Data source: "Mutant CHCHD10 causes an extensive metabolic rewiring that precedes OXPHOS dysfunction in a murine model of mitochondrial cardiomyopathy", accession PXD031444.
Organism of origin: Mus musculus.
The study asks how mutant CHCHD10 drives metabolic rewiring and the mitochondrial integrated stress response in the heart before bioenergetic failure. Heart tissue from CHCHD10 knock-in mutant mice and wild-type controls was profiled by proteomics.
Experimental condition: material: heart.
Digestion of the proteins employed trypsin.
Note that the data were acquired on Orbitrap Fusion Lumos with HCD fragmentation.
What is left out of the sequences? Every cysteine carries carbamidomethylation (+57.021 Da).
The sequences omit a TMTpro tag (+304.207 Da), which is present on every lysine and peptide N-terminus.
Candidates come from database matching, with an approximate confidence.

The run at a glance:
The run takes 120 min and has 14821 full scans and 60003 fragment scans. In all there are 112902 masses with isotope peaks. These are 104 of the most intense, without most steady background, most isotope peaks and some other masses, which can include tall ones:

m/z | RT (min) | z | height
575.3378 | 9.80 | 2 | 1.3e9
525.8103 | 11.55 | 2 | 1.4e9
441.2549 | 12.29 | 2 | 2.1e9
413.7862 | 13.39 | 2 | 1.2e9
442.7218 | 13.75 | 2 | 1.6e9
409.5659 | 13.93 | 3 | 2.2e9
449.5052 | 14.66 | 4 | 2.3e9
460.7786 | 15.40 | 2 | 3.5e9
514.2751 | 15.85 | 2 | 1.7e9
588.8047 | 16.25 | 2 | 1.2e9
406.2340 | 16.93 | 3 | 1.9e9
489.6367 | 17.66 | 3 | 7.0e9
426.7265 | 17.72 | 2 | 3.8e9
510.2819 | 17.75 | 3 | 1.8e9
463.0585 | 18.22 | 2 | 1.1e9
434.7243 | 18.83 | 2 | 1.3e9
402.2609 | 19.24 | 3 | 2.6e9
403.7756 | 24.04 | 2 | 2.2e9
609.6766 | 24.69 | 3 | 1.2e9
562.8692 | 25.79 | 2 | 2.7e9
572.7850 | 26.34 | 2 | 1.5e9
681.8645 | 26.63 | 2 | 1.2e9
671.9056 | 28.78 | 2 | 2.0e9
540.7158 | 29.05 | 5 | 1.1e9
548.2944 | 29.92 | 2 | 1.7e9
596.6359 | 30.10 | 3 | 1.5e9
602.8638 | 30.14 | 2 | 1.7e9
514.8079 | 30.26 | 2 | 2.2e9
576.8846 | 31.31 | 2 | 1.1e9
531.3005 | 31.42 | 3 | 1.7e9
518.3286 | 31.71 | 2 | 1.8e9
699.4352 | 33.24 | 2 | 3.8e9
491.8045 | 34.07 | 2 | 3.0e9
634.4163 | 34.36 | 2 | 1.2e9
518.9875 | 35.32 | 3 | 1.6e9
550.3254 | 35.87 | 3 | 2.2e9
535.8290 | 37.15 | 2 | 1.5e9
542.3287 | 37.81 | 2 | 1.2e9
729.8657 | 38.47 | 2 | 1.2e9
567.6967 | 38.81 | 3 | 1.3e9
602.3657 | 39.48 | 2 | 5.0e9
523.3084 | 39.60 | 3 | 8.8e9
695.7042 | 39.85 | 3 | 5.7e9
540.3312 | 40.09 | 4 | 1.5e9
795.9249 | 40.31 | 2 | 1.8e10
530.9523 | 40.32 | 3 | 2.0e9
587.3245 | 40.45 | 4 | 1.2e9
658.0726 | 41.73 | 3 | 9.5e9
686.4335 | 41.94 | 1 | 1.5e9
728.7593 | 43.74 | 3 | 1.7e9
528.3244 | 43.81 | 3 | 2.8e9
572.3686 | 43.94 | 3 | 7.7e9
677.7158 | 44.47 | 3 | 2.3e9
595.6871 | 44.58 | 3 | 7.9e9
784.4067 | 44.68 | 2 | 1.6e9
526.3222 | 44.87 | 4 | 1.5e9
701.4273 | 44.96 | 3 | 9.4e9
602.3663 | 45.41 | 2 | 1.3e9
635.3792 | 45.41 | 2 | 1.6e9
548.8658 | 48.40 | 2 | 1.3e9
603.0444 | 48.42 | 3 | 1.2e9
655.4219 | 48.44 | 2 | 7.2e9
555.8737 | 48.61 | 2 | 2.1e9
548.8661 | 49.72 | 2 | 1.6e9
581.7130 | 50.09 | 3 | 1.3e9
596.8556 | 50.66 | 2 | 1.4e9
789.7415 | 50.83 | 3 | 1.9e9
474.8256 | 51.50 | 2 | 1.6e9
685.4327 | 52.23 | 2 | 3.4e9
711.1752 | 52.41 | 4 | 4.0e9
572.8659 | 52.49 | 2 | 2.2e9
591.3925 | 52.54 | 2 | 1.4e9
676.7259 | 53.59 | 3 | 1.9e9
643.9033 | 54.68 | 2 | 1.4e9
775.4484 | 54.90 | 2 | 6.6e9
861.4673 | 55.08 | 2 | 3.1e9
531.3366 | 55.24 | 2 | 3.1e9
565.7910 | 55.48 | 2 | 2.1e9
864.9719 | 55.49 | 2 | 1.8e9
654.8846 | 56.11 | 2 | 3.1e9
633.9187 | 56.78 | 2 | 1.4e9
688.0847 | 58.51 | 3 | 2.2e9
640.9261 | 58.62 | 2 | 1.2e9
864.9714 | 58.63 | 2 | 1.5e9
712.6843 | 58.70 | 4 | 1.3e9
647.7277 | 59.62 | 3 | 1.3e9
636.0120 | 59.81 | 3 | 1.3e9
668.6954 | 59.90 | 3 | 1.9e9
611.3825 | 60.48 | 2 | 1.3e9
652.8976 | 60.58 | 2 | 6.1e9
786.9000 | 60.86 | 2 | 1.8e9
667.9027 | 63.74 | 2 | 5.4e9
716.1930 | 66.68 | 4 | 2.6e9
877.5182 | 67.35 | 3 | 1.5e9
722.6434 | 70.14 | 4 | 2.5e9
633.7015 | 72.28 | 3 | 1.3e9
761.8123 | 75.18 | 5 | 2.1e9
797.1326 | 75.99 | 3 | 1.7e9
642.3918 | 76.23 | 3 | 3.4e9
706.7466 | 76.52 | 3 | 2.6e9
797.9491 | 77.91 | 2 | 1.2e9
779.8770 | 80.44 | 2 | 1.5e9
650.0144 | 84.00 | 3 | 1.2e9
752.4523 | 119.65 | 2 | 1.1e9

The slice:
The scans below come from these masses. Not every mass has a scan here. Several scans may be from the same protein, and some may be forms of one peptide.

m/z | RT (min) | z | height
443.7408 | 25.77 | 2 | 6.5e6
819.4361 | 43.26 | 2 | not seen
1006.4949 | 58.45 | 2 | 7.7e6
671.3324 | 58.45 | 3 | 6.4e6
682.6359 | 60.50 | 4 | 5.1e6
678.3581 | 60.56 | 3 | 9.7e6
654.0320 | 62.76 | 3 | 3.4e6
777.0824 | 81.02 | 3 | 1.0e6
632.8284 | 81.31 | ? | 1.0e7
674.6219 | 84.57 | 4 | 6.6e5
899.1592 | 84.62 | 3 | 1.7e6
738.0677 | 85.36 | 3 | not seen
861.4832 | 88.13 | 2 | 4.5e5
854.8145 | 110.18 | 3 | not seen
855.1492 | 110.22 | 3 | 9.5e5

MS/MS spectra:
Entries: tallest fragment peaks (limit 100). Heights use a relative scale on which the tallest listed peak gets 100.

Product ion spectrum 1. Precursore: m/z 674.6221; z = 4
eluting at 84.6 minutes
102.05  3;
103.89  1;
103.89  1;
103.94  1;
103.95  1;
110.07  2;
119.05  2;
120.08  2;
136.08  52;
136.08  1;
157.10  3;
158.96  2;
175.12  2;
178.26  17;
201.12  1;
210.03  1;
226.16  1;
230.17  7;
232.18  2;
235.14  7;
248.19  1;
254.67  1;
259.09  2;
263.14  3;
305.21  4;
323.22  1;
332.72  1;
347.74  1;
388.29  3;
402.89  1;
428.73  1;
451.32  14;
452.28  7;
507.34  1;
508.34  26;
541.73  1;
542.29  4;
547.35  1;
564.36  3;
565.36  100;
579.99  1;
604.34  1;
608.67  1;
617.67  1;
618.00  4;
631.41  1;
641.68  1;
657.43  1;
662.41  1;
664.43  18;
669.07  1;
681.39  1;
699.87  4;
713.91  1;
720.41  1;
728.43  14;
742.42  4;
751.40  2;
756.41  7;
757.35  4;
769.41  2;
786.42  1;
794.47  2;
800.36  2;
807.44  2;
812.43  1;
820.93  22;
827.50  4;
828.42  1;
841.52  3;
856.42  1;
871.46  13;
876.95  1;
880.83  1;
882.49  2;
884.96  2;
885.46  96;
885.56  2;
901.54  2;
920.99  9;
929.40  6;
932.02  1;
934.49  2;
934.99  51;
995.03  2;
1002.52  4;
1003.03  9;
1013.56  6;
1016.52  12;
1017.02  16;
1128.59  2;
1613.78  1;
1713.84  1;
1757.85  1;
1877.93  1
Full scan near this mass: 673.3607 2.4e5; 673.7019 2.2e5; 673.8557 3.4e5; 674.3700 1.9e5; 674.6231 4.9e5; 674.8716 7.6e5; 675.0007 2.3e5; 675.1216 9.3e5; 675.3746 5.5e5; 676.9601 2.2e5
Fragment ions:
451.32,y1
226.16,y1++
508.34,y2
254.67,y2++
664.43,y4
332.72,y4++
827.50,y5
452.28,b1
565.36,b2
728.43,b3
841.52,b4
1013.56,b6
1128.59,b7
699.87,b9++
756.41,b10++
820.93,b11++
885.46,b12++
934.99,b13++
1016.52,b14++
547.35,b2-H2O
812.43,b11-NH3++
157.10,internal VG
235.14,internal VY-CO
259.09,internal EE
263.14,internal VY
102.05,imm. E
120.08,imm. F
136.08,imm. Y
305.21,tag ion
1017.02,b14++ isotope
Leading candidate: FLYLGDDRNIEEVYVGGK
Conf.: 99%

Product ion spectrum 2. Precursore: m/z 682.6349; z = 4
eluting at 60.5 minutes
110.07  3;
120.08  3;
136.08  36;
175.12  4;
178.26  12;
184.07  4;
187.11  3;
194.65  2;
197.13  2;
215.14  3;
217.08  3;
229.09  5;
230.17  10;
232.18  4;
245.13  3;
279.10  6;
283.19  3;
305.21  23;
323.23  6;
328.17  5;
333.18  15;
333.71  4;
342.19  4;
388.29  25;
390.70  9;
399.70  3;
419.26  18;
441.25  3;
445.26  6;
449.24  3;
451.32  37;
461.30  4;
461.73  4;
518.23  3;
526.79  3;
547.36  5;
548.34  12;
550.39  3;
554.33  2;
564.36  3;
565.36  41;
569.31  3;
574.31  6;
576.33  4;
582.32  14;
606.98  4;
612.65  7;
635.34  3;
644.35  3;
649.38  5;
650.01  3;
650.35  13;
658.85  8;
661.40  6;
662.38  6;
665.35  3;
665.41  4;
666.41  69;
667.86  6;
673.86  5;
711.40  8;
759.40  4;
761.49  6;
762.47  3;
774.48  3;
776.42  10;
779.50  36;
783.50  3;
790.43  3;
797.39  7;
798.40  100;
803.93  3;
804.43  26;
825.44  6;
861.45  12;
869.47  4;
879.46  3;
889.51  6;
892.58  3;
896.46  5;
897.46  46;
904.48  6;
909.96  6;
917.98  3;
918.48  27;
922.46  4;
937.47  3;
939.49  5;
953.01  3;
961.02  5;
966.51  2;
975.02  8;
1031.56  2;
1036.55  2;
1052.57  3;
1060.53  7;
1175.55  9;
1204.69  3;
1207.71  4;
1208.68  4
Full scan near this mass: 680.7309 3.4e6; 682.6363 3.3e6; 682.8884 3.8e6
Fragment ions:
451.32,y1
565.36,y2
283.19,y2++
666.41,y3
333.71,y3++
779.50,y4
892.58,y5
419.26,b1
582.32,b2
798.40,b4
897.46,b5
1060.53,b6
1175.55,b7
804.43,b8++
861.45,b9++
918.48,b10++
975.02,b11++
1031.56,b12++
547.36,y2-H2O
548.34,y2-NH3
649.38,y3-NH3
761.49,y4-H2O
762.47,y4-NH3
665.35,b3-H2O
879.46,b5-H2O
909.96,b10-NH3++
966.51,b11-NH3++
554.33,a2
869.47,a5
197.13,internal LT-H2O
215.14,internal LT
217.08,internal TD
229.09,internal NN
279.10,internal YD
661.40,internal KNN
662.38,internal DKN
711.40,internal YDK
774.48,internal KNNL
776.42,internal DKNN
825.44,internal YDKN
136.08,imm. Y
305.21,tag ion
Leading candidate: NYTDVYDKNNLLTNK
Conf.: 99%

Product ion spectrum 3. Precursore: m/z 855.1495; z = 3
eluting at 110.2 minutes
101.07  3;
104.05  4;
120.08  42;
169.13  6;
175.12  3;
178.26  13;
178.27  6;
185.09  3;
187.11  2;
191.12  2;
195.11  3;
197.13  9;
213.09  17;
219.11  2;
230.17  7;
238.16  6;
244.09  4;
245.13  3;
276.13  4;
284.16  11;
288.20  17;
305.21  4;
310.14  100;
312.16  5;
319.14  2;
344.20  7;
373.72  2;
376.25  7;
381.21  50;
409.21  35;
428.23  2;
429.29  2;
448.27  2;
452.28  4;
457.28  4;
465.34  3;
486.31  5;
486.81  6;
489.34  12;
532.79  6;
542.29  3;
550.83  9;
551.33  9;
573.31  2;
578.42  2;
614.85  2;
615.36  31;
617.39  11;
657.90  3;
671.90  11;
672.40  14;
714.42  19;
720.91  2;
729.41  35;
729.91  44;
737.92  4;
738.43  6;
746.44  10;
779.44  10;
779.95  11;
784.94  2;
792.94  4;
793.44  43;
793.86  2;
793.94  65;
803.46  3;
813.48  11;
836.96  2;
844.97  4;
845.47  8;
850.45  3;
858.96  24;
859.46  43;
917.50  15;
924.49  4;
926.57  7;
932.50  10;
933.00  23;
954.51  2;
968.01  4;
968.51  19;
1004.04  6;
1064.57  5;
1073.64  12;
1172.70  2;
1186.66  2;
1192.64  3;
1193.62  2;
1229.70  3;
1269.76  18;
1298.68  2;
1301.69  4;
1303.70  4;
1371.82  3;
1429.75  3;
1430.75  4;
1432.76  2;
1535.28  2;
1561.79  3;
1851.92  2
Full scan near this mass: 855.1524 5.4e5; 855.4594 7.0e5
Fragment ions:
175.12,y1
288.20,y2
714.42,y6
813.48,y7
926.57,y8
1073.64,y9
1172.70,y10
1269.76,y11
376.25,b1
489.34,b2
617.39,b3
746.44,b4
803.46,b5
917.50,b6
1064.57,b7
1192.64,b8
729.41,b4-NH3
319.14,internal GNF
344.20,internal PVF
457.28,internal PVFI
101.07,imm. Q
120.08,imm. F
305.21,tag ion
Leading candidate: ALQEGNFQTPVFIVPLTDLR as its M+1 isotope
Conf.: 99%

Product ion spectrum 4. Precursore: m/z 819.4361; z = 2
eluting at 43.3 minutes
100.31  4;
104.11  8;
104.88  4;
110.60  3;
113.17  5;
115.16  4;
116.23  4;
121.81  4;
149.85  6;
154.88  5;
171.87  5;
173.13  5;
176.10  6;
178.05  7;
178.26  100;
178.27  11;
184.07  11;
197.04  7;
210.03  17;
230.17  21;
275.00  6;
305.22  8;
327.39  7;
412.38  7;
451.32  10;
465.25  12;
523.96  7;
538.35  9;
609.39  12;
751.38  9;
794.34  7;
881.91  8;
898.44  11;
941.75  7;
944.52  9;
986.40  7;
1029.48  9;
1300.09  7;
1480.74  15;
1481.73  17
Fragment ions:
451.32,y1
538.35,y2
609.39,y3
944.52,y6
465.25,b1
751.38,b4
898.44,b5
1029.48,b6
305.22,tag ion
Leading candidate: CTQGFMASK
Conf.: 99%

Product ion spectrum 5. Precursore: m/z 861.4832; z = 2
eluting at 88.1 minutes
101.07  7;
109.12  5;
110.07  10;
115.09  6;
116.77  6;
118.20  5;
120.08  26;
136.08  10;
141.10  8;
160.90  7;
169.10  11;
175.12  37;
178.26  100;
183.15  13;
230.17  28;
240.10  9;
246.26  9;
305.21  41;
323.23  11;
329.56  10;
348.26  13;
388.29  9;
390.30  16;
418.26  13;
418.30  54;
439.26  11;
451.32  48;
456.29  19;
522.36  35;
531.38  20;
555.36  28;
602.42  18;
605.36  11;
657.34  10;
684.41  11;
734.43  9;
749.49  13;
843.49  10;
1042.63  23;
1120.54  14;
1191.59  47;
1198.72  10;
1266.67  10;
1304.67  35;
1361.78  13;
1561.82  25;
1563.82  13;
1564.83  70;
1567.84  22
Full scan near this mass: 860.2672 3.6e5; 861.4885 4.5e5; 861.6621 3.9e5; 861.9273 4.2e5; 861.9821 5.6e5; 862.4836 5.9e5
Fragment ions:
175.12,y1
456.29,y4
555.36,y5
684.41,y6
1120.54,y9
1191.59,y10
1304.67,y11
418.30,b1
531.38,b2
602.42,b3
749.49,b4
1266.67,b8
439.26,y4-NH3
390.30,a1
120.08,imm. F
305.21,tag ion
Leading candidate: LIAFCEEVPALR
Conf.: 99%

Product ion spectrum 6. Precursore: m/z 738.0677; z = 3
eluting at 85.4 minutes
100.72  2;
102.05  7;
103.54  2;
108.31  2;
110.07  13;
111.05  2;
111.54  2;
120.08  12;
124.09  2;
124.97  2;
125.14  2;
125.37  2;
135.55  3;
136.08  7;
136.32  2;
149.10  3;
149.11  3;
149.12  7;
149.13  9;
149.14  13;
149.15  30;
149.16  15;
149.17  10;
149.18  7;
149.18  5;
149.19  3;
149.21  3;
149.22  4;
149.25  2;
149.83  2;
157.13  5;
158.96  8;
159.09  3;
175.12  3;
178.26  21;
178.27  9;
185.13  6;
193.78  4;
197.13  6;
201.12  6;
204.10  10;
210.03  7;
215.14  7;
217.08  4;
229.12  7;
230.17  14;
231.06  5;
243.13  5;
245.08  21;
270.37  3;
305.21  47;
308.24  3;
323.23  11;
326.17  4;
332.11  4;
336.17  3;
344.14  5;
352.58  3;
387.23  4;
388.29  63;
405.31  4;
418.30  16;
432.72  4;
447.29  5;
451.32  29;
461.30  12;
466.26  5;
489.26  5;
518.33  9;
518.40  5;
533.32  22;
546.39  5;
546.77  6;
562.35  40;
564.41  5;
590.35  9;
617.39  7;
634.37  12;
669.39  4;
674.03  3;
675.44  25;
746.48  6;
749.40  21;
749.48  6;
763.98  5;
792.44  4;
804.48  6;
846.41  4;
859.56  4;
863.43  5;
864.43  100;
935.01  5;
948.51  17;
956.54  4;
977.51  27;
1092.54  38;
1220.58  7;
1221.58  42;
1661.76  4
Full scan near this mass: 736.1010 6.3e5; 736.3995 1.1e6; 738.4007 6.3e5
Fragment ions:
204.10,y2
749.48,y4
418.30,b1
533.32,b2
634.37,b3
749.40,b4
864.43,b5
977.51,b6
1092.54,b7
1221.58,b8
948.51,b11++
846.41,b5-H2O
332.11,internal DTD
344.14,internal DDL
675.44,internal IEK
746.48,internal EKIA
804.48,internal EIEK
102.05,imm. E
305.21,tag ion
Leading candidate: LDTDDLDEIEKIAN
Conf.: 99%

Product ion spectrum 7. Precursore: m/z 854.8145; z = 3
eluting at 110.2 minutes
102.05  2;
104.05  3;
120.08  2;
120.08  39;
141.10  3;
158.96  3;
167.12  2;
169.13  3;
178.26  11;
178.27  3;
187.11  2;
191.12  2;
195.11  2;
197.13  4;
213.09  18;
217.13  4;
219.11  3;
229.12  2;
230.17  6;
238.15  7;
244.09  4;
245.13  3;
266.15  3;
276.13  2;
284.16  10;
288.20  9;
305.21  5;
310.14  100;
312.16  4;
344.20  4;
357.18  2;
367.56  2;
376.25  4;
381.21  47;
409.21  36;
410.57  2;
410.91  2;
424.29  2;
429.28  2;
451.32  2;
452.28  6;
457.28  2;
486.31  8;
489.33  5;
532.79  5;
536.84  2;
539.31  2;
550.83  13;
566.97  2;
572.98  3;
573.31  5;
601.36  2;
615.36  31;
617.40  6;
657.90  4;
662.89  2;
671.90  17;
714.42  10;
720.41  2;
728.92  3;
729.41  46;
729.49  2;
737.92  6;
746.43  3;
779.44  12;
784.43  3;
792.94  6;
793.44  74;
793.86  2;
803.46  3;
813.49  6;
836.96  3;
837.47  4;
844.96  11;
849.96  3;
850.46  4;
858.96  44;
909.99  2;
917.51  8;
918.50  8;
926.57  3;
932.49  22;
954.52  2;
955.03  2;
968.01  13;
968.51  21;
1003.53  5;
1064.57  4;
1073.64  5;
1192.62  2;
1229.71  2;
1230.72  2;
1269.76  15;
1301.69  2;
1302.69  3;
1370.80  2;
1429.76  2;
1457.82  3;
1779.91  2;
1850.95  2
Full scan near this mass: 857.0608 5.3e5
Fragment ions:
288.20,y2
714.42,y6
813.49,y7
926.57,y8
1073.64,y9
1269.76,y11
1370.80,y12
376.25,b1
489.33,b2
617.40,b3
746.43,b4
803.46,b5
917.51,b6
1064.57,b7
1192.62,b8
729.41,b4-NH3
102.05,imm. E
120.08,imm. F
305.21,tag ion
Leading candidate: ALQEGNFQTPVFIVPLTDLR
Conf.: 99%

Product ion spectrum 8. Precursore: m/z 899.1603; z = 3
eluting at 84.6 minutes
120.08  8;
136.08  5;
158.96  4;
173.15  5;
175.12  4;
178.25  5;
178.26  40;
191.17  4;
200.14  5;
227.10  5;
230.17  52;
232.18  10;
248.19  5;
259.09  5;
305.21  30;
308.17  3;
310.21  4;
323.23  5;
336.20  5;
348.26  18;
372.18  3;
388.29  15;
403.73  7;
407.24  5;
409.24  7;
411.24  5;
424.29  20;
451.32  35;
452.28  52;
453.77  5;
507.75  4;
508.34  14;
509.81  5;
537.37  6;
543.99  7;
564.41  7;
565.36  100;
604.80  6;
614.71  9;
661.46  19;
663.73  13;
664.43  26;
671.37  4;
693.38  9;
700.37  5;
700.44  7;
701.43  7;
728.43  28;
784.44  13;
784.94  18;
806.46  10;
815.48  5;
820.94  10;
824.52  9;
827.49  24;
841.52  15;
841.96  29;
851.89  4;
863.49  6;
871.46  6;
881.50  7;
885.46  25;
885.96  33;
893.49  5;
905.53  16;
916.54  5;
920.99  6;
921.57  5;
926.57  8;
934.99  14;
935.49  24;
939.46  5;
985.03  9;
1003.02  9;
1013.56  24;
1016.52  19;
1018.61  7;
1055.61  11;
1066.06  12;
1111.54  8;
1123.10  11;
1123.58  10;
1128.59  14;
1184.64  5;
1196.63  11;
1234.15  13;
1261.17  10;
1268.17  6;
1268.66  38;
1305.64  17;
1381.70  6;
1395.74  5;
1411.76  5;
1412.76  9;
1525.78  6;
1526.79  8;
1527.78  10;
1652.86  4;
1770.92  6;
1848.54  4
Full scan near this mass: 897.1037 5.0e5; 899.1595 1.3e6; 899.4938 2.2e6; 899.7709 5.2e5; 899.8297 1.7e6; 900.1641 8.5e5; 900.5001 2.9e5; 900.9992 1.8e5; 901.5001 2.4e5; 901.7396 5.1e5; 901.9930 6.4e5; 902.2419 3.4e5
The same neutral mass as scan 1, in a different charge state and at about the same time. Shared peaks include that scan's b11++, b12++, b13++, b14++, y1, y2, y4 and y5.
Fragment ions:
451.32,y1
508.34,y2
664.43,y4
827.49,y5
926.57,y6
1055.61,y7
1184.64,y8
784.44,y11++
841.96,y12++
452.28,b1
565.36,b2
728.43,b3
841.52,b4
1013.56,b6
1128.59,b7
820.94,b11++
885.46,b12++
934.99,b13++
1016.52,b14++
1066.06,b15++
1381.70,b9-NH3
424.29,a1
537.37,a2
700.44,a3
893.49,precursor-NH3+++
259.09,internal EE
372.18,internal IEE
120.08,imm. F
136.08,imm. Y
305.21,tag ion
784.94,y11++ isotope
885.96,b12++ isotope
935.49,b13++ isotope
Leading candidate: FLYLGDDRNIEEVYVGGK
Conf.: 99%

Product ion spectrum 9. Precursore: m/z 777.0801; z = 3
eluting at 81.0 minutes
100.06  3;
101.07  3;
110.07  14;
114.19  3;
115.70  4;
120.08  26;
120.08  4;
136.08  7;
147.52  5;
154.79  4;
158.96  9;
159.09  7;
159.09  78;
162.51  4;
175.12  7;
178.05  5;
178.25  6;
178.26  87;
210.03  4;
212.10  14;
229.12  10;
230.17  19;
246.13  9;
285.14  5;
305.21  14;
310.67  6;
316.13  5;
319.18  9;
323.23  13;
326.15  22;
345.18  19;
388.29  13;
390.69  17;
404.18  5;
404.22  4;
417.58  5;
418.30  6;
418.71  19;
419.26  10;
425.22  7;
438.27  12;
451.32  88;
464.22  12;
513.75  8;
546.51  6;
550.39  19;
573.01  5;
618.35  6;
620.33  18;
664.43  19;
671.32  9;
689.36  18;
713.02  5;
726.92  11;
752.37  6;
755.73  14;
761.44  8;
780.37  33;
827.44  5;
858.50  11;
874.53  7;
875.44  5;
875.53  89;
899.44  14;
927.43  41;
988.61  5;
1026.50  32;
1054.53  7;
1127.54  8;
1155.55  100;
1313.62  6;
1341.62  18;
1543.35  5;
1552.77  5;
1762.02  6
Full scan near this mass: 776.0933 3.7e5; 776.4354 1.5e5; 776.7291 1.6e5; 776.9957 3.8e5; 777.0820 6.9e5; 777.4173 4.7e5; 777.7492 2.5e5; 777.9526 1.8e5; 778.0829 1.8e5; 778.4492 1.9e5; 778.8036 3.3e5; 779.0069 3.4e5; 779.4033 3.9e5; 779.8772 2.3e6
Fragment ions:
451.32,y1
550.39,y2
664.43,y3
875.53,y5
438.27,y5++
988.61,y6
419.26,b1
620.33,b3
780.37,b4
927.43,b5
1026.50,b6
1155.55,b7
1341.62,b8
761.44,y4-NH3
858.50,y5-NH3
752.37,a4
899.44,a5
1127.54,a7
1313.62,a8
212.10,internal PN
229.12,internal VE
316.13,internal EW
326.15,internal PNN
425.22,internal PNNV
120.08,imm. F
159.09,imm. W
305.21,tag ion
Leading candidate: NSNCFVEWIPNNVK
Conf.: 99%

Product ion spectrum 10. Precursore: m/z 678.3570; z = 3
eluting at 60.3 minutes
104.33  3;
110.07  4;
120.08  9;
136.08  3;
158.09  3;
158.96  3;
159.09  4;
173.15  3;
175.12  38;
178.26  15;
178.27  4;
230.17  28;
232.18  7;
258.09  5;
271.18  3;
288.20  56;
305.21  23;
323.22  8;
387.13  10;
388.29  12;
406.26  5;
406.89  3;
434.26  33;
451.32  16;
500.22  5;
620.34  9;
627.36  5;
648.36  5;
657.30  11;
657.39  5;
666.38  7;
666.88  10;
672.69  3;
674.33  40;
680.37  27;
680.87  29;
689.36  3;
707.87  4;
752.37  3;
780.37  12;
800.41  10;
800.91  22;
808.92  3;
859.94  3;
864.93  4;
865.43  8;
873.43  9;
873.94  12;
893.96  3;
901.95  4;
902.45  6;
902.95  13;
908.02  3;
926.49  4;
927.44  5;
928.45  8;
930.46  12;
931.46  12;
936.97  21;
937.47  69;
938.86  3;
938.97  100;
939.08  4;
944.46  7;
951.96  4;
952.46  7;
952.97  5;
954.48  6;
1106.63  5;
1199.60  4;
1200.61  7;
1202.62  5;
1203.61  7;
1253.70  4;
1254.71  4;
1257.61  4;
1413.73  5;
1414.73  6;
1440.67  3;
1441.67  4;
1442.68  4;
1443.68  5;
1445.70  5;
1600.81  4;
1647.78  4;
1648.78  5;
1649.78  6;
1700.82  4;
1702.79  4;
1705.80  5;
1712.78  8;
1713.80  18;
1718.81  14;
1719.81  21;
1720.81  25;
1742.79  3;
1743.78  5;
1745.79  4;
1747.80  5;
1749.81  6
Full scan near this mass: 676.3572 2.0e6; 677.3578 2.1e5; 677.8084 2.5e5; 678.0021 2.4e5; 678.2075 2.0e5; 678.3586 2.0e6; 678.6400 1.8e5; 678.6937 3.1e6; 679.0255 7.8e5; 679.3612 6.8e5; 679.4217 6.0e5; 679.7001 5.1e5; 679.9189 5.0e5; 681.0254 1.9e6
Fragment ions:
175.12,y1
288.20,y2
674.33,y5
1106.63,y6
1253.70,y7
627.36,y7++
1413.73,y8
800.41,y9++
434.26,b1
620.34,b2
780.37,b3
927.44,b4
680.37,b5++
808.92,b7++
873.43,b8++
158.09,y1-NH3
271.18,y2-NH3
657.30,y5-NH3
406.26,a1
752.37,a3
672.69,precursor-NH3+++
387.13,internal PCE
500.22,internal PCEI
926.49,internal WCFK
120.08,imm. F
159.09,imm. W
305.21,tag ion
680.87,b5++ isotope
873.94,b8++ isotope
1254.71,y7 isotope
1414.73,y8 isotope
Leading candidate: EWCFKPCEIR
Conf.: 99%

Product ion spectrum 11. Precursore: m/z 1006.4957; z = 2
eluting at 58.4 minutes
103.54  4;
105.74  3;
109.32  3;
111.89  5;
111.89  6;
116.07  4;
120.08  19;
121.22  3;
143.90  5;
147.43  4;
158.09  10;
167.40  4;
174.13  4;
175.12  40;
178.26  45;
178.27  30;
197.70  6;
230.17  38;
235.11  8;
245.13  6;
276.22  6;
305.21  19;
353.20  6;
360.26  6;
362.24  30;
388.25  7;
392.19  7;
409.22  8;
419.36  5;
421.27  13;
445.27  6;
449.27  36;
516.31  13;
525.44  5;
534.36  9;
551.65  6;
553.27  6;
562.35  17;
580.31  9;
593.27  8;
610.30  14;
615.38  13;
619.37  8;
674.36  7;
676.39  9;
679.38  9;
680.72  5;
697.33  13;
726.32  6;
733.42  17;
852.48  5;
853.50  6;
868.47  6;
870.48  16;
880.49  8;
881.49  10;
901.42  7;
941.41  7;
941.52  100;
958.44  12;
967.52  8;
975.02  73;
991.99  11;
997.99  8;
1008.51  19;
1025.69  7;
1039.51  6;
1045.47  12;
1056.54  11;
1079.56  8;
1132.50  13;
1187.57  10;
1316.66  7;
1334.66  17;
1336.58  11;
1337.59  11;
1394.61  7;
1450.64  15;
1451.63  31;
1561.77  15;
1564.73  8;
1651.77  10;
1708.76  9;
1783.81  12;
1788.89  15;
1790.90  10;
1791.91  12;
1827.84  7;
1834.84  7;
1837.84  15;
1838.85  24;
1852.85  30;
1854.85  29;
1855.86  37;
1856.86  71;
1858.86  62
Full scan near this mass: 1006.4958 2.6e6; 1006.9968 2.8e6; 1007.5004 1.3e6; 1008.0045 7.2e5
Fragment ions:
175.12,y1
409.22,y3
553.27,y5
610.30,y6
697.33,y7
901.42,y9
958.44,y10
1045.47,y11
1132.50,y12
1336.58,y14
1450.64,y16
362.24,b1
449.27,b2
562.35,b3
619.37,b4
676.39,b5
733.42,b6
880.49,b7
967.52,b8
158.09,y1-NH3
245.13,y2-NH3
392.19,y3-NH3
593.27,y6-NH3
941.41,y10-NH3
421.27,a2
534.36,a3
852.48,a7
997.99,precursor-NH3++
120.08,imm. F
305.21,tag ion
1337.59,y14 isotope
Leading candidate: GSLGGGFSSGGFSGGSFSR
Conf.: 99%
Likely also present: M[Oxidation]GAVFMDAPVSGGVGAAR (2+), giving b3 580.31, y8 674.36, b4 679.38, y10 870.48, y11 941.52, y12 1056.54, y14 1334.66, y17 1561.77

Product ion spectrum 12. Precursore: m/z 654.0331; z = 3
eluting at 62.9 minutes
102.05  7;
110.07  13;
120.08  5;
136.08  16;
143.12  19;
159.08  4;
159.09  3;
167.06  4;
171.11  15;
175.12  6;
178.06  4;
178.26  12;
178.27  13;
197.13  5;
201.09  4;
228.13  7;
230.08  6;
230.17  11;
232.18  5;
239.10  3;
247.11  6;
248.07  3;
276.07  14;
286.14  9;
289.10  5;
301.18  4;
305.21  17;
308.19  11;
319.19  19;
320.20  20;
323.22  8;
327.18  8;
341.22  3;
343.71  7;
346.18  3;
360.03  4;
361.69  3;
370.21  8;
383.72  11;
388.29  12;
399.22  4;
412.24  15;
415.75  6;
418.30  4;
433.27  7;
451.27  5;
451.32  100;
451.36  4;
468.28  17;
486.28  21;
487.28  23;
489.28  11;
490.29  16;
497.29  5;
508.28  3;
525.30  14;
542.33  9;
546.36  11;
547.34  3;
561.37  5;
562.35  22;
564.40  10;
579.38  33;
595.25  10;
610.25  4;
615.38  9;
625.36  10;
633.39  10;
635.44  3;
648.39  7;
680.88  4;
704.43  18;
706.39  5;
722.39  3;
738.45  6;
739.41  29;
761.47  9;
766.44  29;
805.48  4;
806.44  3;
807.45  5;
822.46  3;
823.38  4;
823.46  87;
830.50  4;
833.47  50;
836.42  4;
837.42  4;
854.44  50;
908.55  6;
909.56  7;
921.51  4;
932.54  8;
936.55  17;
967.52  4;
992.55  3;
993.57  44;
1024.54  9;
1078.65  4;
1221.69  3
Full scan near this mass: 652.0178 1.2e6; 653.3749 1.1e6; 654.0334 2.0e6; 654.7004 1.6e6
Fragment ions:
451.32,y1
579.38,y2
739.41,y3
370.21,y3++
854.44,y4
967.52,y5
1024.54,y6
468.28,b1
525.30,b2
766.44,b4
823.46,b5
936.55,b6
993.57,b7
1221.69,b9
561.37,y2-H2O
562.35,y2-NH3
722.39,y3-NH3
361.69,y3-NH3++
836.42,y4-H2O
837.42,y4-NH3
806.44,b5-NH3
625.36,a3
738.45,a4
908.55,a6
143.12,internal LG-CO
171.11,internal LG
228.13,internal GLG
248.07,internal DC-CO
276.07,internal DC
286.14,internal GID
289.10,internal CQ
341.22,internal LGLG
399.22,internal LGID
136.08,imm. Y
305.21,tag ion
Leading candidate: YGQLGLGIDCQK
Conf.: 99%

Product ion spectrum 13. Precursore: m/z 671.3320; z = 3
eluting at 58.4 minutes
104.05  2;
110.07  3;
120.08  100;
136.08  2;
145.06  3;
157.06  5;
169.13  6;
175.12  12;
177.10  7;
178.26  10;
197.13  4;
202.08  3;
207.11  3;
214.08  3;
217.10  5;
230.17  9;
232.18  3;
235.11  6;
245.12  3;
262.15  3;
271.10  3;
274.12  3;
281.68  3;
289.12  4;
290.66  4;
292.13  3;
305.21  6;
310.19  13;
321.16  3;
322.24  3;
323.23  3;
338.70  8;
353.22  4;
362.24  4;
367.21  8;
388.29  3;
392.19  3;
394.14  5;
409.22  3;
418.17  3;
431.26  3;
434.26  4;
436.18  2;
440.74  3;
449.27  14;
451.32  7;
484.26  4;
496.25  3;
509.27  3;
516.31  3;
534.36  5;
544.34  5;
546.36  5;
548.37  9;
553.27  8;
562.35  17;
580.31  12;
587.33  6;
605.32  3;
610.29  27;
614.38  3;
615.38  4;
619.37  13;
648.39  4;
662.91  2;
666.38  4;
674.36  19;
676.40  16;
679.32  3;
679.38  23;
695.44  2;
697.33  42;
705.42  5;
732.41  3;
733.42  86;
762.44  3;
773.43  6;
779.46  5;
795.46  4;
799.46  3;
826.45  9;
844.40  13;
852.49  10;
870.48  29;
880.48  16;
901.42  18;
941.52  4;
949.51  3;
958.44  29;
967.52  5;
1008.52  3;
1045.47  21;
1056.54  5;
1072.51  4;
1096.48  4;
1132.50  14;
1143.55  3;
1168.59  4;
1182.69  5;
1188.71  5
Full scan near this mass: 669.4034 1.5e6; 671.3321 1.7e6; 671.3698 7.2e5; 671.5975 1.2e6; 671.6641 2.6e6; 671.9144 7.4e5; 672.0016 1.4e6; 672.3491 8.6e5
The same neutral mass as scan 11, in a different charge state and at about the same time. Shared peaks include that scan's y3, y5, y6, y7, y9, y10, y11 and y12.
Fragment ions:
175.12,y1
262.15,y2
409.22,y3
496.25,y4
553.27,y5
610.29,y6
697.33,y7
844.40,y8
901.42,y9
958.44,y10
1045.47,y11
1132.50,y12
362.24,b1
449.27,b2
562.35,b3
619.37,b4
676.40,b5
733.42,b6
880.48,b7
967.52,b8
1168.59,b11
245.12,y2-NH3
392.19,y3-NH3
679.32,y7-H2O
431.26,b2-H2O
544.34,b3-H2O
949.51,b8-H2O
534.36,a3
705.42,a6
852.49,a7
145.06,internal SG
202.08,internal SGG
207.11,internal FS-CO
217.10,internal FS-H2O
235.11,internal FS
274.12,internal GFS-H2O
289.12,internal SSGG
292.13,internal GFS
120.08,imm. F
305.21,tag ion
Leading candidate: GSLGGGFSSGGFSGGSFSR
Conf.: 99%
Likely also present: M[Oxidation]GAVFMDAPVSGGVGAAR (3+), giving b2 509.27, b3 580.31, y7 587.33, y8 674.36, b4 679.38, y9 773.43, b5 826.45, y10 870.48, y11 941.52, y12 1056.54, b7 1072.51, b8 1143.55

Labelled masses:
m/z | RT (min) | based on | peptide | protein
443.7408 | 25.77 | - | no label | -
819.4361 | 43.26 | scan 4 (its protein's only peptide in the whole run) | CTQGFMASK | Vtn (rests on one peptide)
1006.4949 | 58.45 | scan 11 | GSLGGGFSSGGFSGGSFSR | KRT10 of Homo sapiens (or a close relative), a contaminant
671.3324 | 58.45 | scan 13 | GSLGGGFSSGGFSGGSFSR | KRT10 of Homo sapiens (or a close relative), a contaminant
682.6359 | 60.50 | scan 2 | NYTDVYDKNNLLTNK | Gda
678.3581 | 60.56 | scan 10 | EWCFKPCEIR | Gda
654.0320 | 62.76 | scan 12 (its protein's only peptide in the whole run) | YGQLGLGIDCQK | Herc4 (rests on one peptide)
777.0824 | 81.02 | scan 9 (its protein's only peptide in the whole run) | NSNCFVEWIPNNVK | Tubb1 (rests on one peptide)
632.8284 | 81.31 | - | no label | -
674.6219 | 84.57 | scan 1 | FLYLGDDRNIEEVYVGGK | Gda
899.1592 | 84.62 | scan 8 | FLYLGDDRNIEEVYVGGK | Gda
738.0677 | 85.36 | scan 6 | LDTDDLDEIEKIAN | Ddx19a
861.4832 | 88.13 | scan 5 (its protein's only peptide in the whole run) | LIAFCEEVPALR | Ifi204 (rests on one peptide)
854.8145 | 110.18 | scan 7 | ALQEGNFQTPVFIVPLTDLR | Apob
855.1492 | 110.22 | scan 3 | ALQEGNFQTPVFIVPLTDLR as its M+1 isotope | Apob

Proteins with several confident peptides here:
- Scans 1, 2, 8 and 10: 3 peptides of Guanine deaminase (Gda, Q9R111). These scans cover residues 57-66, 260-274 and 428-445 of its 454 residues.